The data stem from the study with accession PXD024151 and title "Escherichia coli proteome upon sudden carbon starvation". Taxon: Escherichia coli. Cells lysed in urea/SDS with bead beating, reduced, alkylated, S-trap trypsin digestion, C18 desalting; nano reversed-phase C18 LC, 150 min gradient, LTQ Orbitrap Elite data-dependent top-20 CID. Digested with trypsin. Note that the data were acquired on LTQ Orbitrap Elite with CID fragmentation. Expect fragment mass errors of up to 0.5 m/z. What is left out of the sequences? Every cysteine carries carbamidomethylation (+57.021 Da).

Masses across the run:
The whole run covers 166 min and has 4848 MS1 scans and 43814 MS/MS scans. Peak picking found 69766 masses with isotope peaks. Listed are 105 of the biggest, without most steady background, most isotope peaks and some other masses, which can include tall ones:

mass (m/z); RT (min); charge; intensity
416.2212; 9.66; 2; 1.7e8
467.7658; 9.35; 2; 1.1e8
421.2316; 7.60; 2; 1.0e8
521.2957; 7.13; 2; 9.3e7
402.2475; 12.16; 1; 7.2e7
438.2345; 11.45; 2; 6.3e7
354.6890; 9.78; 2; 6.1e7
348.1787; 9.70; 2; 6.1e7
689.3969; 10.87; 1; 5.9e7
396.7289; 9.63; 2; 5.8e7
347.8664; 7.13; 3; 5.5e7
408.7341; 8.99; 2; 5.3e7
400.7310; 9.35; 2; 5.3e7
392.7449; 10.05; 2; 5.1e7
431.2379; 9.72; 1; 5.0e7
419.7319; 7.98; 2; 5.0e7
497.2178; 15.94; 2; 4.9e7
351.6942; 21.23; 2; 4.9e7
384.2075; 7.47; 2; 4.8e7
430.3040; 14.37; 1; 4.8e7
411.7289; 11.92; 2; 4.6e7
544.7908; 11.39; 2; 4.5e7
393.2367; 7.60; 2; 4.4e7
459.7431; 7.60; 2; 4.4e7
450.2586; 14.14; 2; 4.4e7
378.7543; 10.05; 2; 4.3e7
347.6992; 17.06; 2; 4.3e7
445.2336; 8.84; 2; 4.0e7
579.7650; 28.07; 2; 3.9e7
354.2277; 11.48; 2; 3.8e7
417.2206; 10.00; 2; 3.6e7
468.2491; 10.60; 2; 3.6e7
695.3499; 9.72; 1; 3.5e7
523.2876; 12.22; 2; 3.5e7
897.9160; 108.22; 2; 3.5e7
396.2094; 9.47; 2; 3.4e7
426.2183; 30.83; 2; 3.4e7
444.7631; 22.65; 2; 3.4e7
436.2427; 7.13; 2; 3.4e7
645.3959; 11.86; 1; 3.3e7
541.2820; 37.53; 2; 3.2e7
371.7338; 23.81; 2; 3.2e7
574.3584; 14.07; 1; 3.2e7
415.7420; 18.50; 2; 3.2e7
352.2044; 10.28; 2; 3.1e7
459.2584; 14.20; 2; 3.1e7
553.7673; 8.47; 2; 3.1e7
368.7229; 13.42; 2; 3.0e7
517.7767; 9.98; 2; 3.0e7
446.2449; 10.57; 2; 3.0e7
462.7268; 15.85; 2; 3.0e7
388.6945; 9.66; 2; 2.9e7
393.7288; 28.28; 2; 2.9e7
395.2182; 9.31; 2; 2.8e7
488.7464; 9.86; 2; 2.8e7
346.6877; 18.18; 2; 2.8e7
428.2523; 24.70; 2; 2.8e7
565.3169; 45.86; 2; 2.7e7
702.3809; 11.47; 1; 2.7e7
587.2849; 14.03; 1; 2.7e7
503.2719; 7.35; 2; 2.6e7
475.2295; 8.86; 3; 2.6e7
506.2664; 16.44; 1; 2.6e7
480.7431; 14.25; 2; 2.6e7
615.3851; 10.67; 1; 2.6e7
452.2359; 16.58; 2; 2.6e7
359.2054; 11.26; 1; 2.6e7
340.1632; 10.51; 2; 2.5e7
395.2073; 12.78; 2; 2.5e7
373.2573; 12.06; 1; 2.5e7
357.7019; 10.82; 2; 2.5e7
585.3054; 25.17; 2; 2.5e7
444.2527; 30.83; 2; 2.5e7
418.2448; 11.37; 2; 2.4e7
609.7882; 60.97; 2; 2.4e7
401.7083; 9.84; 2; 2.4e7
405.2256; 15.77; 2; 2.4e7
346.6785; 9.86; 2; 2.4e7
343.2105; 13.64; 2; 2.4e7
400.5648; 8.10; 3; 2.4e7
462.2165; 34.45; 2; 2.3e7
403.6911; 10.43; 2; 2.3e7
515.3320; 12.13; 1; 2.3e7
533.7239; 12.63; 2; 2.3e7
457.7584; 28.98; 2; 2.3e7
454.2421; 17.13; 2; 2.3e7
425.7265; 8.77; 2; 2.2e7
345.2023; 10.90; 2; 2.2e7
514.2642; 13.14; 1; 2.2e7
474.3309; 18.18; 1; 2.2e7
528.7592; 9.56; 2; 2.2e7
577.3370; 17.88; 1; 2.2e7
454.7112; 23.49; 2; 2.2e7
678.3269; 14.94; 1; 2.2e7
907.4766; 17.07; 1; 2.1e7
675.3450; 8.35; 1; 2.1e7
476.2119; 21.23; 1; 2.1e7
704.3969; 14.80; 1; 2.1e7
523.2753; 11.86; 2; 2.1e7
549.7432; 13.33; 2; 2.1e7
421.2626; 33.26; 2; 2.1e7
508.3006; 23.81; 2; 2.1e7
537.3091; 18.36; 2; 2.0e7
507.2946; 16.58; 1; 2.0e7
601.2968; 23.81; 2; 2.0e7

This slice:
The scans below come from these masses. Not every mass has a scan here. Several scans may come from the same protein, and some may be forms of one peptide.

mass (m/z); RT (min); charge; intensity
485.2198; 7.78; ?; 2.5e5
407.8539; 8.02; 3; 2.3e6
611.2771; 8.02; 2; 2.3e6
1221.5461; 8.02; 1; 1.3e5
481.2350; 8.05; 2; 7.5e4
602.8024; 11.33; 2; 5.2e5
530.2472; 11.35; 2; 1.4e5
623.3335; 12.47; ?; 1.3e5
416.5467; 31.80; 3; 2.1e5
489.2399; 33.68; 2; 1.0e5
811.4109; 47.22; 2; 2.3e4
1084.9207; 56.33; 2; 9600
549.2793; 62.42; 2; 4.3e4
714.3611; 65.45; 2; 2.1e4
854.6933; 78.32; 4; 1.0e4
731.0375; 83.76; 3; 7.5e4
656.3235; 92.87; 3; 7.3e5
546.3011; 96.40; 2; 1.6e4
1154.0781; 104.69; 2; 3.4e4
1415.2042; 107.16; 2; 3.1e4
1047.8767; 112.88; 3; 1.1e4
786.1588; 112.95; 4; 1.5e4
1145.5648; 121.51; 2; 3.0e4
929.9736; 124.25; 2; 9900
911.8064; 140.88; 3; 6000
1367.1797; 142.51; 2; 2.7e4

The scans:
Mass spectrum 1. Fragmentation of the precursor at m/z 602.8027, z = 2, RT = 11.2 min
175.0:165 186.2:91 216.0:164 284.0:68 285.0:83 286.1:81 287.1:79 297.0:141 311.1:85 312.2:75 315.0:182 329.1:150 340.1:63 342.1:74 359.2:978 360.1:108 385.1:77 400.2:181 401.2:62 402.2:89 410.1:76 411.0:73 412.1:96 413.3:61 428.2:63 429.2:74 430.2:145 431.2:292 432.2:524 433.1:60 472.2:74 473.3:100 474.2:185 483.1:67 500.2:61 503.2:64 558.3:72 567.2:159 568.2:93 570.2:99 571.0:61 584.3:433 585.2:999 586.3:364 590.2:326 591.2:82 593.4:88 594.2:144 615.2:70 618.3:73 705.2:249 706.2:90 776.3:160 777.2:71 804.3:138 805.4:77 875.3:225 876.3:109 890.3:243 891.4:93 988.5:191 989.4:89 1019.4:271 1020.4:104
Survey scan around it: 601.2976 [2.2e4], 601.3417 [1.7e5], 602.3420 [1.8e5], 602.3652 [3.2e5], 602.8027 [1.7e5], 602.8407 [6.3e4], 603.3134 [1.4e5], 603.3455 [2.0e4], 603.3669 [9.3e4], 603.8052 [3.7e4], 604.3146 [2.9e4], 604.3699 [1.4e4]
Peak assignments:
m/z 175.0: y1
m/z 186.2: b2
m/z 297.0: b3-H2O
m/z 315.0: b3
m/z 385.1: y3-NH3
m/z 402.2: y3
m/z 412.1: b4-NH3
m/z 429.2: b4
m/z 472.2: a5
m/z 483.1: b5-NH3
m/z 500.2: b5
m/z 503.2: y4
m/z 590.2: y5
m/z 591.2: y5 isotope
m/z 615.2: b6
m/z 705.2: y6
m/z 706.2: y6 isotope
m/z 776.3: y7
m/z 777.2: y7 isotope
m/z 890.3: y8
m/z 891.4: y8 isotope
m/z 1019.4: y9
m/z 1020.4: y9 isotope
Putative peptide: GKENADSTLNR (confidence 99%)
From: Cell division protein FtsN (ftsN, P29131)

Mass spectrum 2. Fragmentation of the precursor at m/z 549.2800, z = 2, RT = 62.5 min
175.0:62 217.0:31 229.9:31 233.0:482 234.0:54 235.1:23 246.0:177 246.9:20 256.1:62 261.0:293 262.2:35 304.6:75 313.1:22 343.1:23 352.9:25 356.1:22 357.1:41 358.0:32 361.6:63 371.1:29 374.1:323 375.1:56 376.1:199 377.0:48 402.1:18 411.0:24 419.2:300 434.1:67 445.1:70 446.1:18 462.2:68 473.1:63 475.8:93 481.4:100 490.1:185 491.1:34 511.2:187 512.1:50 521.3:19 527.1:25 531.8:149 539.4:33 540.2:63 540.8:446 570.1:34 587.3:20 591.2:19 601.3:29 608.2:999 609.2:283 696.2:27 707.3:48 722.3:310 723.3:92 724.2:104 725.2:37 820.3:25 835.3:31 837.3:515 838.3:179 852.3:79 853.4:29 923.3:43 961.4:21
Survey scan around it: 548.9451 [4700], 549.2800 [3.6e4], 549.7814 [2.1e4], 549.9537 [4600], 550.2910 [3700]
Peak assignments:
m/z 175.0: y1
m/z 233.0: a2
m/z 246.0: y2
m/z 256.1: y4++
m/z 261.0: b2
m/z 304.6: y5++
m/z 356.1: y3-H2O
m/z 357.1: y3-NH3
m/z 361.6: y6++
m/z 374.1: y3
m/z 375.1: y3 isotope
m/z 376.1: b3
m/z 377.0: b3 isotope
m/z 419.2: y7++
m/z 473.1: b4-NH3
m/z 475.8: y8++
m/z 490.1: b4
m/z 491.1: b4 isotope
m/z 511.2: y4
m/z 512.1: y4 isotope
m/z 540.2: parent-H2O++
m/z 570.1: b5-NH3
m/z 587.3: b5
m/z 591.2: y5-NH3
m/z 608.2: y5
m/z 609.2: y5 isotope
m/z 696.2: a6
m/z 707.3: b6-NH3
m/z 722.3: y6
m/z 723.3: y6 isotope
m/z 724.2: b6
m/z 725.2: b6 isotope
m/z 820.3: y7-NH3
m/z 835.3: b7-NH3
m/z 837.3: y7
m/z 838.3: y7 isotope
m/z 852.3: b7
m/z 853.4: b7 isotope
m/z 923.3: b8
Putative peptide: FLDNPHQAR (confidence 99%)
From: Type II NADH:quinone oxidoreductase (ndh, P00393)

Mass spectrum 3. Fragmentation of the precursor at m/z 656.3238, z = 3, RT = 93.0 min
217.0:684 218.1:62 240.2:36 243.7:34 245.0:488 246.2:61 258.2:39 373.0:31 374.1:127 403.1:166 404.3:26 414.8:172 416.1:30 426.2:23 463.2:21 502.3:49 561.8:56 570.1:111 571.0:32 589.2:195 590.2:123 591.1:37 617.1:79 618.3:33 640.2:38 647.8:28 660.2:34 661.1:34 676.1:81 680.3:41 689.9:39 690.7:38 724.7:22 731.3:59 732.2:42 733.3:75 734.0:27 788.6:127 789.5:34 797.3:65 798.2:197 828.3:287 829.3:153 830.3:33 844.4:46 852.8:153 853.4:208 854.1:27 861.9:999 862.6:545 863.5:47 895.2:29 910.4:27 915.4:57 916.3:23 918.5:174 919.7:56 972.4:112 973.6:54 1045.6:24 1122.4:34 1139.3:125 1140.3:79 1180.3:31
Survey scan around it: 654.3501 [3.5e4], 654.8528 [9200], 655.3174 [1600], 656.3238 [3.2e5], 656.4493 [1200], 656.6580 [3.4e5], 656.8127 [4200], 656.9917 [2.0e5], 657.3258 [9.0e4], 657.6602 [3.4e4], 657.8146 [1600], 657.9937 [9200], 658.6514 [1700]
Peak assignments:
m/z 245.0: y4++
m/z 374.1: y3
m/z 788.6: b14-H2O++
m/z 861.9: b15++
Putative peptide: ALSFDLSYMSSFEDKVK (confidence 95%)
From: T3SS secretion switching protein SepL (sepL, Q7DB79)

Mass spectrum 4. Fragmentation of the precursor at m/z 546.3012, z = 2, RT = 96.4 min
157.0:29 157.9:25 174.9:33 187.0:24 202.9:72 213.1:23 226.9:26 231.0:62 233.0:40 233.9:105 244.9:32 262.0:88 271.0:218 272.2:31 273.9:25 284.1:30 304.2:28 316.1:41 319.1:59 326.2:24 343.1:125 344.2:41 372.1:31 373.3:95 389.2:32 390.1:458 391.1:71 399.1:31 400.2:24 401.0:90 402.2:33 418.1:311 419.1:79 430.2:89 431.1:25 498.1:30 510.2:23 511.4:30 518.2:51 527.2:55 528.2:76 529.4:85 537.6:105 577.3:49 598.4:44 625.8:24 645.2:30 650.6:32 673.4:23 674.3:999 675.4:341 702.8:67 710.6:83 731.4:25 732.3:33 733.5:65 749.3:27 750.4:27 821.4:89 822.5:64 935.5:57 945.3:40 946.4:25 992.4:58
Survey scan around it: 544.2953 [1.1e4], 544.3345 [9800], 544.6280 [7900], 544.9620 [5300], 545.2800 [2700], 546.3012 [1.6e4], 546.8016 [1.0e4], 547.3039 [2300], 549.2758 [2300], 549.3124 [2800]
Peak assignments:
m/z 157.0: b2
m/z 271.0: b3
m/z 326.2: y3-NH3
m/z 343.1: y3
m/z 390.1: a4
m/z 401.0: b4-NH3
m/z 402.2: b4-NH3 isotope
m/z 418.1: b4
m/z 419.1: b4 isotope
m/z 430.2: y4
m/z 431.1: y4 isotope
m/z 498.1: b5-NH3
m/z 577.3: y5
m/z 645.2: b6-NH3
m/z 674.3: y6
m/z 675.4: y6 isotope
m/z 731.4: b7-H2O
m/z 732.3: b7-NH3
m/z 749.3: b7
m/z 821.4: y7
m/z 935.5: y8
m/z 992.4: y9
Putative peptide: VGNFPFSPVK (confidence 99%)
From: Ribosomal RNA small subunit methyltransferase F (rsmF, P76273)

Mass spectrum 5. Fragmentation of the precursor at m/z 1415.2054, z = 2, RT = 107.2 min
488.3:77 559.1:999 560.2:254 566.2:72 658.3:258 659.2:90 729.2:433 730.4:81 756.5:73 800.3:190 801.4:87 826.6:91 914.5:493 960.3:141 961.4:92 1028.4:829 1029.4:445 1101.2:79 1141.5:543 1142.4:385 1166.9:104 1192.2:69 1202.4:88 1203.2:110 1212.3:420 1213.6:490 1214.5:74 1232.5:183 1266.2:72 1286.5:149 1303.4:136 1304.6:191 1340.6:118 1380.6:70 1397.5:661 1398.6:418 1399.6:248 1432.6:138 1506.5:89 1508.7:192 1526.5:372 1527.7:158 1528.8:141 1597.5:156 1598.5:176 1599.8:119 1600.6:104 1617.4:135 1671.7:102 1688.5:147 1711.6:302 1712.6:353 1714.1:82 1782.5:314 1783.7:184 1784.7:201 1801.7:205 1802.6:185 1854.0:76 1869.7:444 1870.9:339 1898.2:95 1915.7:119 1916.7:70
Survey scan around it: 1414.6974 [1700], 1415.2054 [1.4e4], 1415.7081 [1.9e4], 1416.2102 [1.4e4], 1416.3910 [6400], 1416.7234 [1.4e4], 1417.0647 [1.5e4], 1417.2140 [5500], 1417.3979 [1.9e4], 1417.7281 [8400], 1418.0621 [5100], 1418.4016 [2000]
Peak assignments:
m/z 488.3: y4
m/z 559.1: y5
m/z 560.2: y5 isotope
m/z 566.2: b6-H2O
m/z 658.3: y6
m/z 659.2: y6 isotope
m/z 729.2: y7
m/z 730.4: y7 isotope
m/z 756.5: b8
m/z 800.3: y8
m/z 801.4: y8 isotope
m/z 914.5: y9
m/z 960.3: b10
m/z 961.4: b10 isotope
m/z 1028.4: y10
m/z 1029.4: y10 isotope
m/z 1101.2: b12-NH3
m/z 1141.5: y11
m/z 1142.4: y11 isotope
m/z 1166.9: y24++
m/z 1202.4: y25++
m/z 1212.3: y12
m/z 1232.5: b13
m/z 1286.5: b14-NH3
m/z 1303.4: b14
m/z 1340.6: y13
m/z 1380.6: y14-NH3
m/z 1397.5: y14
m/z 1398.6: y14 isotope
m/z 1432.6: b15
m/z 1526.5: y15
m/z 1527.7: y15 isotope
m/z 1597.5: y16
m/z 1598.5: y16 isotope
m/z 1617.4: b17
m/z 1671.7: b18-NH3
m/z 1688.5: b18
m/z 1711.6: y17
m/z 1712.6: y17 isotope
m/z 1782.5: y18
m/z 1801.7: b19
m/z 1802.6: b19 isotope
m/z 1869.7: y19
m/z 1870.9: y19 isotope
m/z 1915.7: b20
m/z 1916.7: b20 isotope
Putative peptide: VNVIASGDGFSANAEGQALNNAAVAQNAR (confidence 99%)
From: Flagella basal body P-ring formation protein FlgA (flgA, P75933)

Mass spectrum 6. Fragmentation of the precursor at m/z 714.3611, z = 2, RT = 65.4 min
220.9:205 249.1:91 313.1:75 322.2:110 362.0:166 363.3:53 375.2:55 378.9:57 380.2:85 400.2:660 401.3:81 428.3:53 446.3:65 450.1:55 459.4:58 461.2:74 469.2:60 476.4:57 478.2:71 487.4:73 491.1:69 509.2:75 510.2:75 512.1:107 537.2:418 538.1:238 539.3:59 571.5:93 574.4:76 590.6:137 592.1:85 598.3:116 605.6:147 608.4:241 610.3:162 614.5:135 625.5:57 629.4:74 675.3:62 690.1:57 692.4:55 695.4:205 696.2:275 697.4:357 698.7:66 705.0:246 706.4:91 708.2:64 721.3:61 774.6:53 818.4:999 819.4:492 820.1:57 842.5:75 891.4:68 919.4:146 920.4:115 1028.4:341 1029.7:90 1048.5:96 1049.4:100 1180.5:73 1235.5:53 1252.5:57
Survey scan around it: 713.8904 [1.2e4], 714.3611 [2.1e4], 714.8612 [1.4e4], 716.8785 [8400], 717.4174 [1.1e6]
Peak assignments:
m/z 249.1: b2
m/z 362.0: b3-H2O
m/z 380.2: b3
m/z 400.2: y3
m/z 401.3: y3 isotope
m/z 491.1: b4-H2O
m/z 509.2: b4
m/z 537.2: y4
m/z 590.6: y10++
m/z 592.1: b5-H2O
m/z 608.4: y5
m/z 610.3: b5
m/z 721.3: y6
m/z 818.4: y7
m/z 819.4: y7 isotope
m/z 891.4: b8
m/z 919.4: y8
m/z 1028.4: b9
m/z 1048.5: y9
m/z 1235.5: b11-H2O
Putative peptide: TFMETPLAHPQR (confidence 99%)
From: Glutathione/L-cysteine transport system ATP-binding/permease protein CydD (cydD, P29018)

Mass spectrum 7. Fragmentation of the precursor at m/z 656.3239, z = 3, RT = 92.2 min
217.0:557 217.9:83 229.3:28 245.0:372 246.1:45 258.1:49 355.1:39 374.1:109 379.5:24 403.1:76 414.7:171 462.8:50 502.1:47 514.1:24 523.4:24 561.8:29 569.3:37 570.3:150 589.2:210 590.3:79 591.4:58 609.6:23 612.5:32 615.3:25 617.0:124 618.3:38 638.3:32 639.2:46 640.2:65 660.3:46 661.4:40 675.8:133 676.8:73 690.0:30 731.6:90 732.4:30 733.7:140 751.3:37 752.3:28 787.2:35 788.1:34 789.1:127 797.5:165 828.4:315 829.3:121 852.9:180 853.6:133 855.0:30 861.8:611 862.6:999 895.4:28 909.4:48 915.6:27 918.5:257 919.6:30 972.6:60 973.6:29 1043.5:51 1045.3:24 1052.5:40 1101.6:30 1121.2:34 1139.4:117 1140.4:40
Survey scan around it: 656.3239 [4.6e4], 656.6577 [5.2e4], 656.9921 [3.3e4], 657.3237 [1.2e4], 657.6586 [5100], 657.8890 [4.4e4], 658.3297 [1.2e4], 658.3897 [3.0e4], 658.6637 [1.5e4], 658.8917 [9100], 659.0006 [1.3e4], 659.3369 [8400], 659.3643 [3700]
The same precursor as scan 3. The peaks in common include scan 3's b15++, y3 and y4++.
Peak assignments:
m/z 245.0: y4++
m/z 374.1: y3
m/z 618.3: y5
m/z 797.5: b14++
m/z 852.9: b15-NH3++ or b15-H2O++
m/z 861.8: b15++
Putative peptide: ALSFDLSYMSSFEDKVK (confidence 90%)
From: T3SS secretion switching protein SepL (sepL, Q7DB79)

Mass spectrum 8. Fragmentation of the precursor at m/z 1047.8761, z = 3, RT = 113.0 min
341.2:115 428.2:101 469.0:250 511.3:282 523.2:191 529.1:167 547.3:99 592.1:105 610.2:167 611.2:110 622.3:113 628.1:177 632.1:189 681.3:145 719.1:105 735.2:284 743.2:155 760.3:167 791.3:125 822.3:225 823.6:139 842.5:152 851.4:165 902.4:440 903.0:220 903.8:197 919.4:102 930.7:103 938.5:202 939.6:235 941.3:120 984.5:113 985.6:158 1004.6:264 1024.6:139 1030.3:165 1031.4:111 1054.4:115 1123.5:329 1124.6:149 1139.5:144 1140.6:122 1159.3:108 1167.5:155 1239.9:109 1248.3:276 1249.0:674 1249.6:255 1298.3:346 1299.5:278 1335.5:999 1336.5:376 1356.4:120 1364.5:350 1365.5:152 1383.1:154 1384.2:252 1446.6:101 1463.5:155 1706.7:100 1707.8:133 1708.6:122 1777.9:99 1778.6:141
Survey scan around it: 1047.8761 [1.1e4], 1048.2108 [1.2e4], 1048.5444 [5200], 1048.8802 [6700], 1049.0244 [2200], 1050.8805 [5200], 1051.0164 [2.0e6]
Peak assignments:
m/z 523.2: y4
m/z 529.1: b6-H2O
m/z 547.3: b6
m/z 622.3: y5
m/z 628.1: b7-H2O
m/z 791.3: b8-H2O
m/z 822.3: y7
m/z 919.4: b9-H2O or y8-H2O
m/z 939.6: y18++
m/z 1024.6: y9
m/z 1139.5: y10
m/z 1140.6: y10 isotope
m/z 1167.5: y22++
m/z 1249.0: y23++
m/z 1298.3: y24++
m/z 1335.5: b13
m/z 1336.5: b13 isotope
m/z 1364.5: y12
m/z 1365.5: y12 isotope
m/z 1383.1: y26++
m/z 1706.7: b17
m/z 1777.9: b18
Putative peptide: TSSTGLVYQVVEAGKGEAPKDSDTVVVNYK (confidence 90%)
From: FKBP-type peptidyl-prolyl cis-trans isomerase FkpA (fkpA, P65765)

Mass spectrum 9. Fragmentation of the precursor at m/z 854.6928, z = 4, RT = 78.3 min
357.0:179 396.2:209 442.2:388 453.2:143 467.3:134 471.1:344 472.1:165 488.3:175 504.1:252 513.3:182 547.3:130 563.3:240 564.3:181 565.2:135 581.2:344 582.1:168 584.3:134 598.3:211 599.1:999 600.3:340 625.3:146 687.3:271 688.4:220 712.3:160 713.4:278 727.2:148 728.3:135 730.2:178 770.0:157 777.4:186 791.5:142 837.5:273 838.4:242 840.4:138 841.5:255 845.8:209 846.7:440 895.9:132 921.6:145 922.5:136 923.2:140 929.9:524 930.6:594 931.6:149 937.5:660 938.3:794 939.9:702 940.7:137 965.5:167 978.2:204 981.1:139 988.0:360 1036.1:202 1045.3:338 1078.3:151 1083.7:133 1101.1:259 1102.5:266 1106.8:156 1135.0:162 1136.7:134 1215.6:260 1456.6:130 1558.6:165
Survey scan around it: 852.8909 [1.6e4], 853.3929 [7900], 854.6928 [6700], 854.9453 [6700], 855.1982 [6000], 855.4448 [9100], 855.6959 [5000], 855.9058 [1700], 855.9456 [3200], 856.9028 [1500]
Peak assignments:
m/z 442.2: y4
m/z 453.2: b5-H2O
m/z 471.1: b5
m/z 513.3: y5
m/z 581.2: b6-H2O
m/z 582.1: b6-H2O isotope
m/z 584.3: y6
m/z 599.1: b6
m/z 600.3: b6 isotope
m/z 712.3: y7
m/z 777.4: y15++
m/z 840.4: y8
m/z 845.8: y16++
m/z 929.9: y18++
m/z 937.5: y9
m/z 939.9: y26+++
m/z 1101.1: y21++
m/z 1102.5: b10
m/z 1215.6: b11
m/z 1456.6: b13
Putative peptide: PASSQQPYQDLLQTPAHTTAQSKPQQAAPVAR (confidence 99%)
From: Cell division protein FtsN (ftsN, P29131)

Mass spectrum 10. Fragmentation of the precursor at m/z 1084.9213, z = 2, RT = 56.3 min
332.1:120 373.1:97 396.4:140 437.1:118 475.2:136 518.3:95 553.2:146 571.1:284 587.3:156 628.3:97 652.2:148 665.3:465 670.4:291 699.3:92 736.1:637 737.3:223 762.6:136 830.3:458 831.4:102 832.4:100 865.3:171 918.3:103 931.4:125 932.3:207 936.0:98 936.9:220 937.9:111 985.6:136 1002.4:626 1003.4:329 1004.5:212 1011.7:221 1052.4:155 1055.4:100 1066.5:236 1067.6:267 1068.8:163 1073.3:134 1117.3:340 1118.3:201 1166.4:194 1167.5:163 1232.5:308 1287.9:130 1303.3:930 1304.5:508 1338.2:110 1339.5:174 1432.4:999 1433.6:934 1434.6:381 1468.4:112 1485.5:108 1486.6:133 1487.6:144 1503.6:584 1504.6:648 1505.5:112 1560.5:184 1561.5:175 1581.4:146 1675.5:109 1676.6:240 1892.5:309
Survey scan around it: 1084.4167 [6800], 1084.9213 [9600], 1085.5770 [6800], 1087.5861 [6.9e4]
Peak assignments: -
Putative peptide: no confident match

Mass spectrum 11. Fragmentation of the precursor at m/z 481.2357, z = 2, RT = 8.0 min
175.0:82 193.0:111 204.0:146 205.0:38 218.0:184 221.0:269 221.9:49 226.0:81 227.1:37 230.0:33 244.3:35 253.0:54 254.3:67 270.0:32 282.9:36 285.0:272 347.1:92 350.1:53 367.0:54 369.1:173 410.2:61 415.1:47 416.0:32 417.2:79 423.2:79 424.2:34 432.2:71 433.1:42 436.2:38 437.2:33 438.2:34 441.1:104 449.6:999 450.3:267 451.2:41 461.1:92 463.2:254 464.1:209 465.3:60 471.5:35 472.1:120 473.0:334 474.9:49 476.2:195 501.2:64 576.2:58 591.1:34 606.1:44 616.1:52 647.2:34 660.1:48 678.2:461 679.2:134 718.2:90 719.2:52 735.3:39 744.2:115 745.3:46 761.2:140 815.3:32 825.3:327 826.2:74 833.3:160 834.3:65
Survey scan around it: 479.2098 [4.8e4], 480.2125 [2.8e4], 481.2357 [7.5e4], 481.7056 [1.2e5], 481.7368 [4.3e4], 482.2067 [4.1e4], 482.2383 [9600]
Peak assignments:
m/z 218.0: y2
m/z 226.0: b2-H2O
m/z 347.1: y3
m/z 369.1: b4-NH3
m/z 461.1: y4
m/z 472.1: parent-H2O++
m/z 501.2: b5
m/z 576.2: y5
m/z 647.2: y6
m/z 718.2: y7
m/z 719.2: y7 isotope
m/z 744.2: b7
m/z 745.3: b7 isotope
m/z 833.3: y8
m/z 834.3: y8 isotope
Putative peptide: KDAADNEAK (confidence 99%)
From: FKBP-type peptidyl-prolyl cis-trans isomerase FkpA (fkpA, P65765)

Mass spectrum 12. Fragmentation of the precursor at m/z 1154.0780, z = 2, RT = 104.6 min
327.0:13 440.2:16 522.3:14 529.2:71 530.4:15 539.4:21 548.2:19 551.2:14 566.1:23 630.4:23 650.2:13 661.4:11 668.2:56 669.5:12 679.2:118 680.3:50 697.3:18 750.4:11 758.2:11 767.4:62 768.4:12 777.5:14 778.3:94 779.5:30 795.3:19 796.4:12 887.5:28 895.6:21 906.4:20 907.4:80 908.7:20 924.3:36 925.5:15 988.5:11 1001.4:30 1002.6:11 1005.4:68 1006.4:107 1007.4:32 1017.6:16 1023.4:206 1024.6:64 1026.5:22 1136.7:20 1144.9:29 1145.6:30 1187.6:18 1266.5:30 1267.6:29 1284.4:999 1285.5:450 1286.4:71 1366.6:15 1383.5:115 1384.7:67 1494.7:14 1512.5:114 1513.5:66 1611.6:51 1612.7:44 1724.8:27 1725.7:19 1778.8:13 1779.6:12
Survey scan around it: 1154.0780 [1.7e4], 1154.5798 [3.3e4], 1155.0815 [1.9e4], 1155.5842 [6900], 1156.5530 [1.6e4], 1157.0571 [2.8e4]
Peak assignments:
m/z 529.2: y4
m/z 566.1: b5-NH3
m/z 630.4: y5
m/z 668.2: a6
m/z 679.2: b6-NH3
m/z 680.3: b6-NH3 isotope
m/z 767.4: a7
m/z 778.3: b7-NH3
m/z 779.5: b7-NH3 isotope
m/z 795.3: b7
m/z 796.4: b7 isotope
m/z 887.5: y7
m/z 906.4: b8-H2O
m/z 907.4: b8-NH3
m/z 924.3: b8
m/z 925.5: b8 isotope
m/z 1001.4: y8
m/z 1005.4: b9-H2O
m/z 1006.4: b9-NH3
m/z 1007.4: b9-NH3 isotope
m/z 1023.4: b9
m/z 1024.6: b9 isotope
m/z 1144.9: parent-H2O++
m/z 1266.5: y10-H2O
m/z 1267.6: y10-H2O isotope
m/z 1284.4: y10
m/z 1285.5: y10 isotope
m/z 1383.5: y11
m/z 1384.7: y11 isotope
m/z 1512.5: y12
m/z 1513.5: y12 isotope
m/z 1611.6: y13
m/z 1612.7: y13 isotope
m/z 1724.8: y14
m/z 1725.7: y14 isotope
Putative peptide: QQPTQLVEVPWNEQTPEQR (confidence 99%)
From: Cell division protein FtsN (ftsN, P29131)

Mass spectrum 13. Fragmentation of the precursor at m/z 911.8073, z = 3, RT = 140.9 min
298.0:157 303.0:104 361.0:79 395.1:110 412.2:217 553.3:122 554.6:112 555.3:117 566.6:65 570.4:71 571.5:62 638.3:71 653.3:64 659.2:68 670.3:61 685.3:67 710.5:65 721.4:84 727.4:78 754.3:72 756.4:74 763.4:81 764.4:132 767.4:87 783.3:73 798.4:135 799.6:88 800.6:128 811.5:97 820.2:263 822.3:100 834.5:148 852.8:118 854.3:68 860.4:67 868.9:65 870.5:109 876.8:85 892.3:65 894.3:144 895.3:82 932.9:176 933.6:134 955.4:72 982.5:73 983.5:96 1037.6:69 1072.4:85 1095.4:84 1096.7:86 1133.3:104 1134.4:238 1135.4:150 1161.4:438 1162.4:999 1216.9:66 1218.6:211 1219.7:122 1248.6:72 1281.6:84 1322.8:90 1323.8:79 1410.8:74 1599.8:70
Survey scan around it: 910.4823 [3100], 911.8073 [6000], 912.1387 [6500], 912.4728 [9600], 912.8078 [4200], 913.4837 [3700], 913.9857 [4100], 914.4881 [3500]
Peak assignments:
m/z 298.0: b3
m/z 303.0: y2
m/z 395.1: b4-NH3
m/z 412.2: b4
m/z 638.3: y5-H2O
m/z 653.3: b12-H2O++
m/z 754.3: y14-H2O++
m/z 756.4: b7
m/z 763.4: y14++
m/z 820.2: y15++
m/z 876.8: y16++
m/z 932.9: y17++
m/z 955.4: y8
m/z 982.5: b9
m/z 1095.4: b10 or y10-H2O
m/z 1161.4: y21++
m/z 1218.6: y22++
m/z 1281.6: y12
m/z 1322.8: y24-H2O++
m/z 1410.8: y13
Putative peptide: ALLNPCSLLLLDEPAASLDAHSEQR (confidence 99%)
From: Glutathione/L-cysteine transport system ATP-binding/permease protein CydD (cydD, P29018)

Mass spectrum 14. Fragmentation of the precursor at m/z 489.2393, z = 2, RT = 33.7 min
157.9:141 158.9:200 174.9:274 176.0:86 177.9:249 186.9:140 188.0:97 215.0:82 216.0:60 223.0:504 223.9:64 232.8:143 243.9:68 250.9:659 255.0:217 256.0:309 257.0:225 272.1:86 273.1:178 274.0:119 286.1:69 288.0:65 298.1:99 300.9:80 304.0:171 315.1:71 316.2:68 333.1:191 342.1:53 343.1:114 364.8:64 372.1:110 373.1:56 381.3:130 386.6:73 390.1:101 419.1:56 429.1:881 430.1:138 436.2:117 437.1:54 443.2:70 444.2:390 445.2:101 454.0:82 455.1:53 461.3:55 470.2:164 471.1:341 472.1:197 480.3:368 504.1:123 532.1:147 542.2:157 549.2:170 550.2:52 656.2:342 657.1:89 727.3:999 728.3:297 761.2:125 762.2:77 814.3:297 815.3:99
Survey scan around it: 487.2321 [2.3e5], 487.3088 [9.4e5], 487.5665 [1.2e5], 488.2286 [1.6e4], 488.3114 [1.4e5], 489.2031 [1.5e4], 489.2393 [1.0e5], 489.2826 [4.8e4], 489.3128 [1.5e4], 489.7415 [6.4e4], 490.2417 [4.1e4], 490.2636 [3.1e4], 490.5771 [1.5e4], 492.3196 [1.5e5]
Peak assignments:
m/z 215.0: y5++
m/z 223.0: a2
m/z 250.9: b2
m/z 300.9: y3
m/z 304.0: b3-H2O
m/z 372.1: y4
m/z 419.1: b4-NH3
m/z 429.1: y5
m/z 430.1: y5 isotope
m/z 436.2: b4
m/z 480.3: parent-H2O++
m/z 532.1: b5-NH3
m/z 542.2: y6
m/z 549.2: b5
m/z 550.2: b5 isotope
m/z 656.2: y7
m/z 657.1: y7 isotope
m/z 727.3: y8
m/z 728.3: y8 isotope
m/z 814.3: y9
m/z 815.3: y9 isotope
Putative peptide: YSANLGAN[-17.0265]GK (confidence 70%); alternatively another sequence or form (confidence 30%)
From: Type II NADH:quinone oxidoreductase (ndh, P00393), if the peptide is right

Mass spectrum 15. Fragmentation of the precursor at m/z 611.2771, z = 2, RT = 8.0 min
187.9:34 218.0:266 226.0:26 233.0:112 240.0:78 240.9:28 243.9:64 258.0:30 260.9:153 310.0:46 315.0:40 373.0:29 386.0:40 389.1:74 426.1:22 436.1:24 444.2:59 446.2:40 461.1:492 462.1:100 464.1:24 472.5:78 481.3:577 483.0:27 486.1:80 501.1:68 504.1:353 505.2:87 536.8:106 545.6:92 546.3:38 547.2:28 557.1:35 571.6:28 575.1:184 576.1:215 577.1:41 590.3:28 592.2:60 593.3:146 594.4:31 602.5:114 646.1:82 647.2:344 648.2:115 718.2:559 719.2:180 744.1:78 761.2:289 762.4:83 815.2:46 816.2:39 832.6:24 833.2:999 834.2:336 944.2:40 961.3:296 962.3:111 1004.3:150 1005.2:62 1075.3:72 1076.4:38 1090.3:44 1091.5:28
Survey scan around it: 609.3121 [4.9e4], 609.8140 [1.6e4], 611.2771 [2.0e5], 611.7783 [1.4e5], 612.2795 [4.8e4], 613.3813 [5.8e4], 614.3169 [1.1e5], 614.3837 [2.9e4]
Against scan 11, the neutral mass is about 260.08 Da heavier. The two peak together, so the shorter may have broken off the longer in the ion source. The peaks in common include scan 11's y2, y4, y5, y6, y7 and y8. Shifted by that mass: that scan's b5 to 761.2 (b7 here), b7 to 1004.3 (b9 here).
Peak assignments:
m/z 218.0: y2
m/z 233.0: a2
m/z 260.9: b2
m/z 389.1: b3
m/z 461.1: y4
m/z 462.1: y4 isotope
m/z 481.3: y9++
m/z 486.1: b4-H2O
m/z 504.1: b4
m/z 505.2: b4 isotope
m/z 536.8: y10-H2O++
m/z 545.6: y10++
m/z 557.1: b5-H2O
m/z 575.1: b5
m/z 576.1: y5
m/z 577.1: y5 isotope
m/z 646.1: b6
m/z 647.2: y6
m/z 648.2: y6 isotope
m/z 718.2: y7
m/z 719.2: y7 isotope
m/z 744.1: b7-NH3
m/z 761.2: b7
m/z 762.4: b7 isotope
m/z 815.2: y8-H2O
m/z 833.2: y8
m/z 834.2: y8 isotope
m/z 944.2: y9-NH3
m/z 961.3: y9
m/z 962.3: y9 isotope
m/z 1004.3: b9
m/z 1005.2: b9 isotope
m/z 1075.3: b10
m/z 1076.4: b10 isotope
m/z 1090.3: y10
m/z 1091.5: y10 isotope
Putative peptide: MEKDAADNEAK (confidence 99%)
From: FKBP-type peptidyl-prolyl cis-trans isomerase FkpA (fkpA, P65765)

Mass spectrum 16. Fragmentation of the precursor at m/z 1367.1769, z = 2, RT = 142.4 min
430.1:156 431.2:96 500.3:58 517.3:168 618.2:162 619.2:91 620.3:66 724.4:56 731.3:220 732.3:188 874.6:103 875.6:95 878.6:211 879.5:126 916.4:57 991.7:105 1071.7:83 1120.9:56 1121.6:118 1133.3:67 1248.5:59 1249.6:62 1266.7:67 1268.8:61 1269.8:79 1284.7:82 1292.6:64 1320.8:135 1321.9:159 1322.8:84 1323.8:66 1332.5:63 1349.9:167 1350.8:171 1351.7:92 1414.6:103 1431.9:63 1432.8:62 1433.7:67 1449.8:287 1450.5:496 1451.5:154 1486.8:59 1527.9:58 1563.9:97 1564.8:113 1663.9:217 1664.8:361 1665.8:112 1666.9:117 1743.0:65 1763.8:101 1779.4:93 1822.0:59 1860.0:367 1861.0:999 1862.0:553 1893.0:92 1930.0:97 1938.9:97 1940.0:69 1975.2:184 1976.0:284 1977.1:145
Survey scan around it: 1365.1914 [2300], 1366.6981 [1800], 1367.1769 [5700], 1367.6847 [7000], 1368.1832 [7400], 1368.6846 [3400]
Peak assignments:
m/z 430.1: y4
m/z 517.3: y5
m/z 618.2: y6
m/z 731.3: y7
m/z 874.6: b9
m/z 878.6: y8
m/z 879.5: y8 isotope
m/z 991.7: y9
m/z 1249.6: y11
m/z 1266.7: b13-H2O
m/z 1284.7: b13
m/z 1320.8: y12
m/z 1431.9: y13-H2O
m/z 1449.8: y13
m/z 1663.9: y15
m/z 1743.0: b17
m/z 1860.0: y17
m/z 1975.2: y18
Putative peptide: GEAELASTDPVTIEAEELFITSPEGK (confidence 99%)
From: Glutathione/L-cysteine transport system ATP-binding/permease protein CydD (cydD, P29018)

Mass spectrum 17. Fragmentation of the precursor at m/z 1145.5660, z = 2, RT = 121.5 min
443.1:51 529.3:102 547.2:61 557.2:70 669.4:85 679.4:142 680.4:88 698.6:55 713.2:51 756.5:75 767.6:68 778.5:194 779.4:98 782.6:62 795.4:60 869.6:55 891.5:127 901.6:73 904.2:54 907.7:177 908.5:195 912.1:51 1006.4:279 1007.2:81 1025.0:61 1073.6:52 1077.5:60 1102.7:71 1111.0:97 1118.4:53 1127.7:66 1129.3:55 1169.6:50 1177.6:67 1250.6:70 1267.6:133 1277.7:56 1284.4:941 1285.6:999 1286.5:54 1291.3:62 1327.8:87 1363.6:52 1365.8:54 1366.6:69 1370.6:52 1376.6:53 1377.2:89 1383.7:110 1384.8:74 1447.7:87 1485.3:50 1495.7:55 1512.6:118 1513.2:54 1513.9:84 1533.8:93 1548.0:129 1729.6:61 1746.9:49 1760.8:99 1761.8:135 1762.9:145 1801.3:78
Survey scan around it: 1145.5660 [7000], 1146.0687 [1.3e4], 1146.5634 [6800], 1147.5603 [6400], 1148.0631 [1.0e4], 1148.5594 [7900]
Against scan 12, the neutral mass is about 17.02 Da lighter. Recurring here: scan 12's y4, y10, y11 and y12. Shifted by that mass: scan 12's b7 to 778.5, b8 to 907.7, b9 to 1006.4.
Peak assignments:
m/z 529.3: y4
m/z 679.4: b6
m/z 778.5: b7
m/z 779.4: b7 isotope
m/z 907.7: b8
m/z 1006.4: b9
m/z 1169.6: y9-H2O
m/z 1267.6: y10-NH3
m/z 1284.4: y10
m/z 1365.8: y11-H2O
m/z 1366.6: y11-NH3
m/z 1383.7: y11
m/z 1384.8: y11 isotope
m/z 1495.7: y12-NH3
m/z 1512.6: y12
m/z 1761.8: b15
m/z 1762.9: b15 isotope
Putative peptide: [-17.0265]-QQPTQLVEVPWNEQTPEQR (confidence 90%)
From: Cell division protein FtsN (ftsN, P29131)

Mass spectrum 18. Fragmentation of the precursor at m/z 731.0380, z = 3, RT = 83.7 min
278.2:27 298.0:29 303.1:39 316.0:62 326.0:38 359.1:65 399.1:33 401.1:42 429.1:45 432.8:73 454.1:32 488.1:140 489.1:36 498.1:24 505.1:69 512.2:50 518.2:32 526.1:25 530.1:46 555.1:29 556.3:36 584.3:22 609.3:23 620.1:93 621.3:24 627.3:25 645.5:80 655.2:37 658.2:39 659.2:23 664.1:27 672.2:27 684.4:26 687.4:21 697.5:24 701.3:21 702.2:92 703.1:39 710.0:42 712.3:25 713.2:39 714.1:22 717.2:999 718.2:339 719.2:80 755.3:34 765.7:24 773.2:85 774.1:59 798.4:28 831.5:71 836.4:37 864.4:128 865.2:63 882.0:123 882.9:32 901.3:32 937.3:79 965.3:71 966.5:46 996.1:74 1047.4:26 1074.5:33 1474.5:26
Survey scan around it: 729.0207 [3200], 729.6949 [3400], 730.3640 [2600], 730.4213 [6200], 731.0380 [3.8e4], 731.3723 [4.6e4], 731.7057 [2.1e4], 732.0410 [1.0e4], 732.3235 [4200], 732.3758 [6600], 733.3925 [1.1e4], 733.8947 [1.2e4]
Peak assignments:
m/z 298.0: b3-H2O
m/z 316.0: b3
m/z 359.1: y6++
m/z 401.1: a4
m/z 429.1: b4
m/z 488.1: y4-NH3
m/z 489.1: y4-NH3 isotope
m/z 505.1: y4
m/z 512.2: b5-H2O
m/z 530.1: b5
m/z 620.1: y5
m/z 621.3: y5 isotope
m/z 645.5: y11++
m/z 717.2: y6
m/z 718.2: y6 isotope
m/z 755.3: b7-H2O
m/z 773.2: b7
m/z 831.5: y14++
m/z 864.4: y7
m/z 865.2: y7 isotope
m/z 882.0: y15++
m/z 901.3: b8
m/z 965.3: y8
m/z 966.5: y8 isotope
m/z 1474.5: b13
Putative peptide: ISDLTDQKPEVTFPDTQTR (confidence 99%)
From: Glutathione/L-cysteine transport system ATP-binding/permease protein CydC (cydC, P23886)

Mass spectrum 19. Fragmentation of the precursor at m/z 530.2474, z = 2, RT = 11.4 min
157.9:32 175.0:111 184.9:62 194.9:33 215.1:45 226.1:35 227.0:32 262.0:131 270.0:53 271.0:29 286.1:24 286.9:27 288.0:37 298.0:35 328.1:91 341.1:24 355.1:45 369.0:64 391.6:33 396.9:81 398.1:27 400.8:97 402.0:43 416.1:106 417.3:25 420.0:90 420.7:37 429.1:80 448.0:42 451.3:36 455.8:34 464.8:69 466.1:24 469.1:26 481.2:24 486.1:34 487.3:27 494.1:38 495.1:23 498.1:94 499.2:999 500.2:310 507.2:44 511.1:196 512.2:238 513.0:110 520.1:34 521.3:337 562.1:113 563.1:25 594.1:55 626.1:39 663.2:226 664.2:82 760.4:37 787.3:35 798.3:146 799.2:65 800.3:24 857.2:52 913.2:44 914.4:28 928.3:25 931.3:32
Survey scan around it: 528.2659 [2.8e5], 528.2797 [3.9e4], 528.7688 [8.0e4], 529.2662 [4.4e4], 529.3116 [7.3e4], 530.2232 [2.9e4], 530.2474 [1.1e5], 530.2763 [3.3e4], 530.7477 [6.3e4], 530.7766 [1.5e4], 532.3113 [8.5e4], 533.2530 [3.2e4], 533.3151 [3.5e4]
Peak assignments:
m/z 175.0: y1 or a2
m/z 184.9: b2-H2O
m/z 288.0: y2
m/z 369.0: a4
m/z 396.9: b4
m/z 400.8: y6++
m/z 420.0: y7-H2O++
m/z 429.1: y7++
m/z 448.0: y3
m/z 498.1: b5
m/z 521.3: parent-H2O++
m/z 562.1: y4
m/z 563.1: y4 isotope
m/z 594.1: b6-H2O
m/z 663.2: y5
m/z 664.2: y5 isotope
m/z 928.3: y8
Putative peptide: MAGHTNCIR (confidence 99%)
From: Cell division protein FtsN (ftsN, P29131)

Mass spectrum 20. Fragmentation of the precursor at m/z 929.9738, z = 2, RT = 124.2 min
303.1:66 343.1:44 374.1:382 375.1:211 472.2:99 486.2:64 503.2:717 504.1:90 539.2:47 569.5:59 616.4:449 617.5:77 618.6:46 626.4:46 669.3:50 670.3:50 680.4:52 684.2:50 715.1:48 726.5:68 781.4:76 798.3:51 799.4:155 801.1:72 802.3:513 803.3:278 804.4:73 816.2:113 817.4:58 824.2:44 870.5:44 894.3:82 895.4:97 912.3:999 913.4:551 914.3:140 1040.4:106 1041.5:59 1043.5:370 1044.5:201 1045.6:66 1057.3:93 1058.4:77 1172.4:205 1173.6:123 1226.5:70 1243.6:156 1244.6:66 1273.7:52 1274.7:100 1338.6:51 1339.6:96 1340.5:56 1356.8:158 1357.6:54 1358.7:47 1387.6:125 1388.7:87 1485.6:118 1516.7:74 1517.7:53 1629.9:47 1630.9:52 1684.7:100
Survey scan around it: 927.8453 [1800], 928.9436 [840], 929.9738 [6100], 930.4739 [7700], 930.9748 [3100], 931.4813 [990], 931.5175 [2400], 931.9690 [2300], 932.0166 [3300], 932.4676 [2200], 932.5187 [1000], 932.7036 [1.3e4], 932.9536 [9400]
Peak assignments:
m/z 303.1: y2
m/z 343.1: b3
m/z 374.1: y3
m/z 472.2: b4
m/z 486.2: y4-NH3
m/z 503.2: y4
m/z 504.1: y4 isotope
m/z 616.4: y5
m/z 617.5: y5 isotope
m/z 669.3: b6-H2O
m/z 670.3: b6-NH3
m/z 798.3: b7-H2O
m/z 802.3: y6
m/z 803.3: y6 isotope
m/z 816.2: b7
m/z 912.3: b8-NH3 or y7-H2O
m/z 1040.4: b9-NH3
m/z 1041.5: b9-NH3 isotope
m/z 1043.5: y8
m/z 1044.5: y8 isotope
m/z 1057.3: b9
m/z 1058.4: b9 isotope
m/z 1172.4: y9
m/z 1173.6: y9 isotope
m/z 1226.5: b10-NH3
m/z 1243.6: b10
m/z 1244.6: b10 isotope
m/z 1273.7: y10
m/z 1338.6: b11-H2O
m/z 1339.6: b11-NH3
m/z 1340.5: b11-NH3 isotope
m/z 1387.6: y11
m/z 1388.7: y11 isotope
m/z 1485.6: b12
m/z 1516.7: y12
m/z 1517.7: y12 isotope
m/z 1684.7: b14
Putative peptide: TQLENTEIQWLEAQR (confidence 99%)
From: Glutathione/L-cysteine transport system ATP-binding/permease protein CydC (cydC, P23886)

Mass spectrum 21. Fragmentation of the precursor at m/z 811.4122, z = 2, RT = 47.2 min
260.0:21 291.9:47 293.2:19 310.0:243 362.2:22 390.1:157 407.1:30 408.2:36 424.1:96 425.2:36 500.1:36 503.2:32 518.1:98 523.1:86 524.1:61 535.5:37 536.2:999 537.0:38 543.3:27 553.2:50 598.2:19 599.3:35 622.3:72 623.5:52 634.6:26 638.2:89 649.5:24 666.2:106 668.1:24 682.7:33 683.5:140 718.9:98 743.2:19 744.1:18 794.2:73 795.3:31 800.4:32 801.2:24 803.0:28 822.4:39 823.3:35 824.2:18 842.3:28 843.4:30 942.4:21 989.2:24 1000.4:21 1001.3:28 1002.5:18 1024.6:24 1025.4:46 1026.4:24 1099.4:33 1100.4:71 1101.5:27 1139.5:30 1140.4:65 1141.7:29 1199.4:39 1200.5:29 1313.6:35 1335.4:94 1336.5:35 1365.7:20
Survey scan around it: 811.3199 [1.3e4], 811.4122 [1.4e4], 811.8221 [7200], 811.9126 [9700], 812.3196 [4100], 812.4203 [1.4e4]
Relative to scan 8, the neutral mass is about 1519.80 Da lighter. Recurring here: that scan's y4, y5, y7, y9 and y10.
Peak assignments:
m/z 310.0: y2
m/z 407.1: y3-NH3
m/z 424.1: y3
m/z 425.2: y3 isotope
m/z 523.1: y4
m/z 598.2: b6
m/z 622.3: y5
m/z 668.1: b7-NH3
m/z 800.4: b8
m/z 822.4: y7
m/z 1000.4: b10
m/z 1024.6: y9
m/z 1099.4: b11
m/z 1139.5: y10
Putative peptide: GEAPKDSDTVVVNYK (confidence 99%)
From: FKBP-type peptidyl-prolyl cis-trans isomerase FkpA (fkpA, P65765)

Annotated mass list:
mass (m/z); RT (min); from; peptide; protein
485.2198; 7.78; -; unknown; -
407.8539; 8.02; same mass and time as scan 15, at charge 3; MEKDAADNEAK; fkpA
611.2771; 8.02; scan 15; MEKDAADNEAK; fkpA
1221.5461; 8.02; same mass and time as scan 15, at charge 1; MEKDAADNEAK; fkpA
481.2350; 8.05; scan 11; KDAADNEAK; fkpA
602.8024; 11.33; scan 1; GKENADSTLNR; ftsN
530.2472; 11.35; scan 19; MAGHTNCIR; ftsN
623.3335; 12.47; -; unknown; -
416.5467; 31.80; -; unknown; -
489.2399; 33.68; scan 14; YSANLGAN[-17.0265]GK (uncertain); ndh, if the peptide is right
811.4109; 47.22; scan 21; GEAPKDSDTVVVNYK; fkpA
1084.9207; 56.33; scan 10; unknown; -
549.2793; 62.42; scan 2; FLDNPHQAR; ndh
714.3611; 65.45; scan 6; TFMETPLAHPQR; cydD
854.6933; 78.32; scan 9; PASSQQPYQDLLQTPAHTTAQSKPQQAAPVAR; ftsN
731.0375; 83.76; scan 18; ISDLTDQKPEVTFPDTQTR; cydC
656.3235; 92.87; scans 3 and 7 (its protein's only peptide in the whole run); ALSFDLSYMSSFEDKVK; sepL (rests on one peptide)
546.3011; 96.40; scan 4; VGNFPFSPVK; rsmF
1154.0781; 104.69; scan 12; QQPTQLVEVPWNEQTPEQR; ftsN
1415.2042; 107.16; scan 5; VNVIASGDGFSANAEGQALNNAAVAQNAR; flgA
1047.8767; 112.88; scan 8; TSSTGLVYQVVEAGKGEAPKDSDTVVVNYK; fkpA
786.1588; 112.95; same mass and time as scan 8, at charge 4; TSSTGLVYQVVEAGKGEAPKDSDTVVVNYK; fkpA
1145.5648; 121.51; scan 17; [-17.0265]-QQPTQLVEVPWNEQTPEQR; ftsN
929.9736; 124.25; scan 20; TQLENTEIQWLEAQR; cydC
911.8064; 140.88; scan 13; ALLNPCSLLLLDEPAASLDAHSEQR; cydD
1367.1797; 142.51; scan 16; GEAELASTDPVTIEAEELFITSPEGK; cydD

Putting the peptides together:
- Scans 1, 9, 12, 17 and 19: 4 peptides of Cell division protein FtsN (ftsN, P29131). These scans cover residues 131-149, 200-231, 293-303 and 306-314 of its 319 residues.
- Scans 6, 13 and 16: 3 peptides of Glutathione/L-cysteine transport system ATP-binding/permease protein CydD (cydD, P29018). These scans cover residues 326-363 and 499-523 of its 588 residues.
- Scans 8, 11, 15 and 21: 4 peptides of FKBP-type peptidyl-prolyl cis-trans isomerase FkpA (fkpA, P65765). These scans cover residues 117-127 and 143-172 of its 270 residues.
- Scans 18 and 20: 2 peptides of Glutathione/L-cysteine transport system ATP-binding/permease protein CydC (cydC, P23886). These scans cover residues 224-238 and 314-332 of its 573 residues.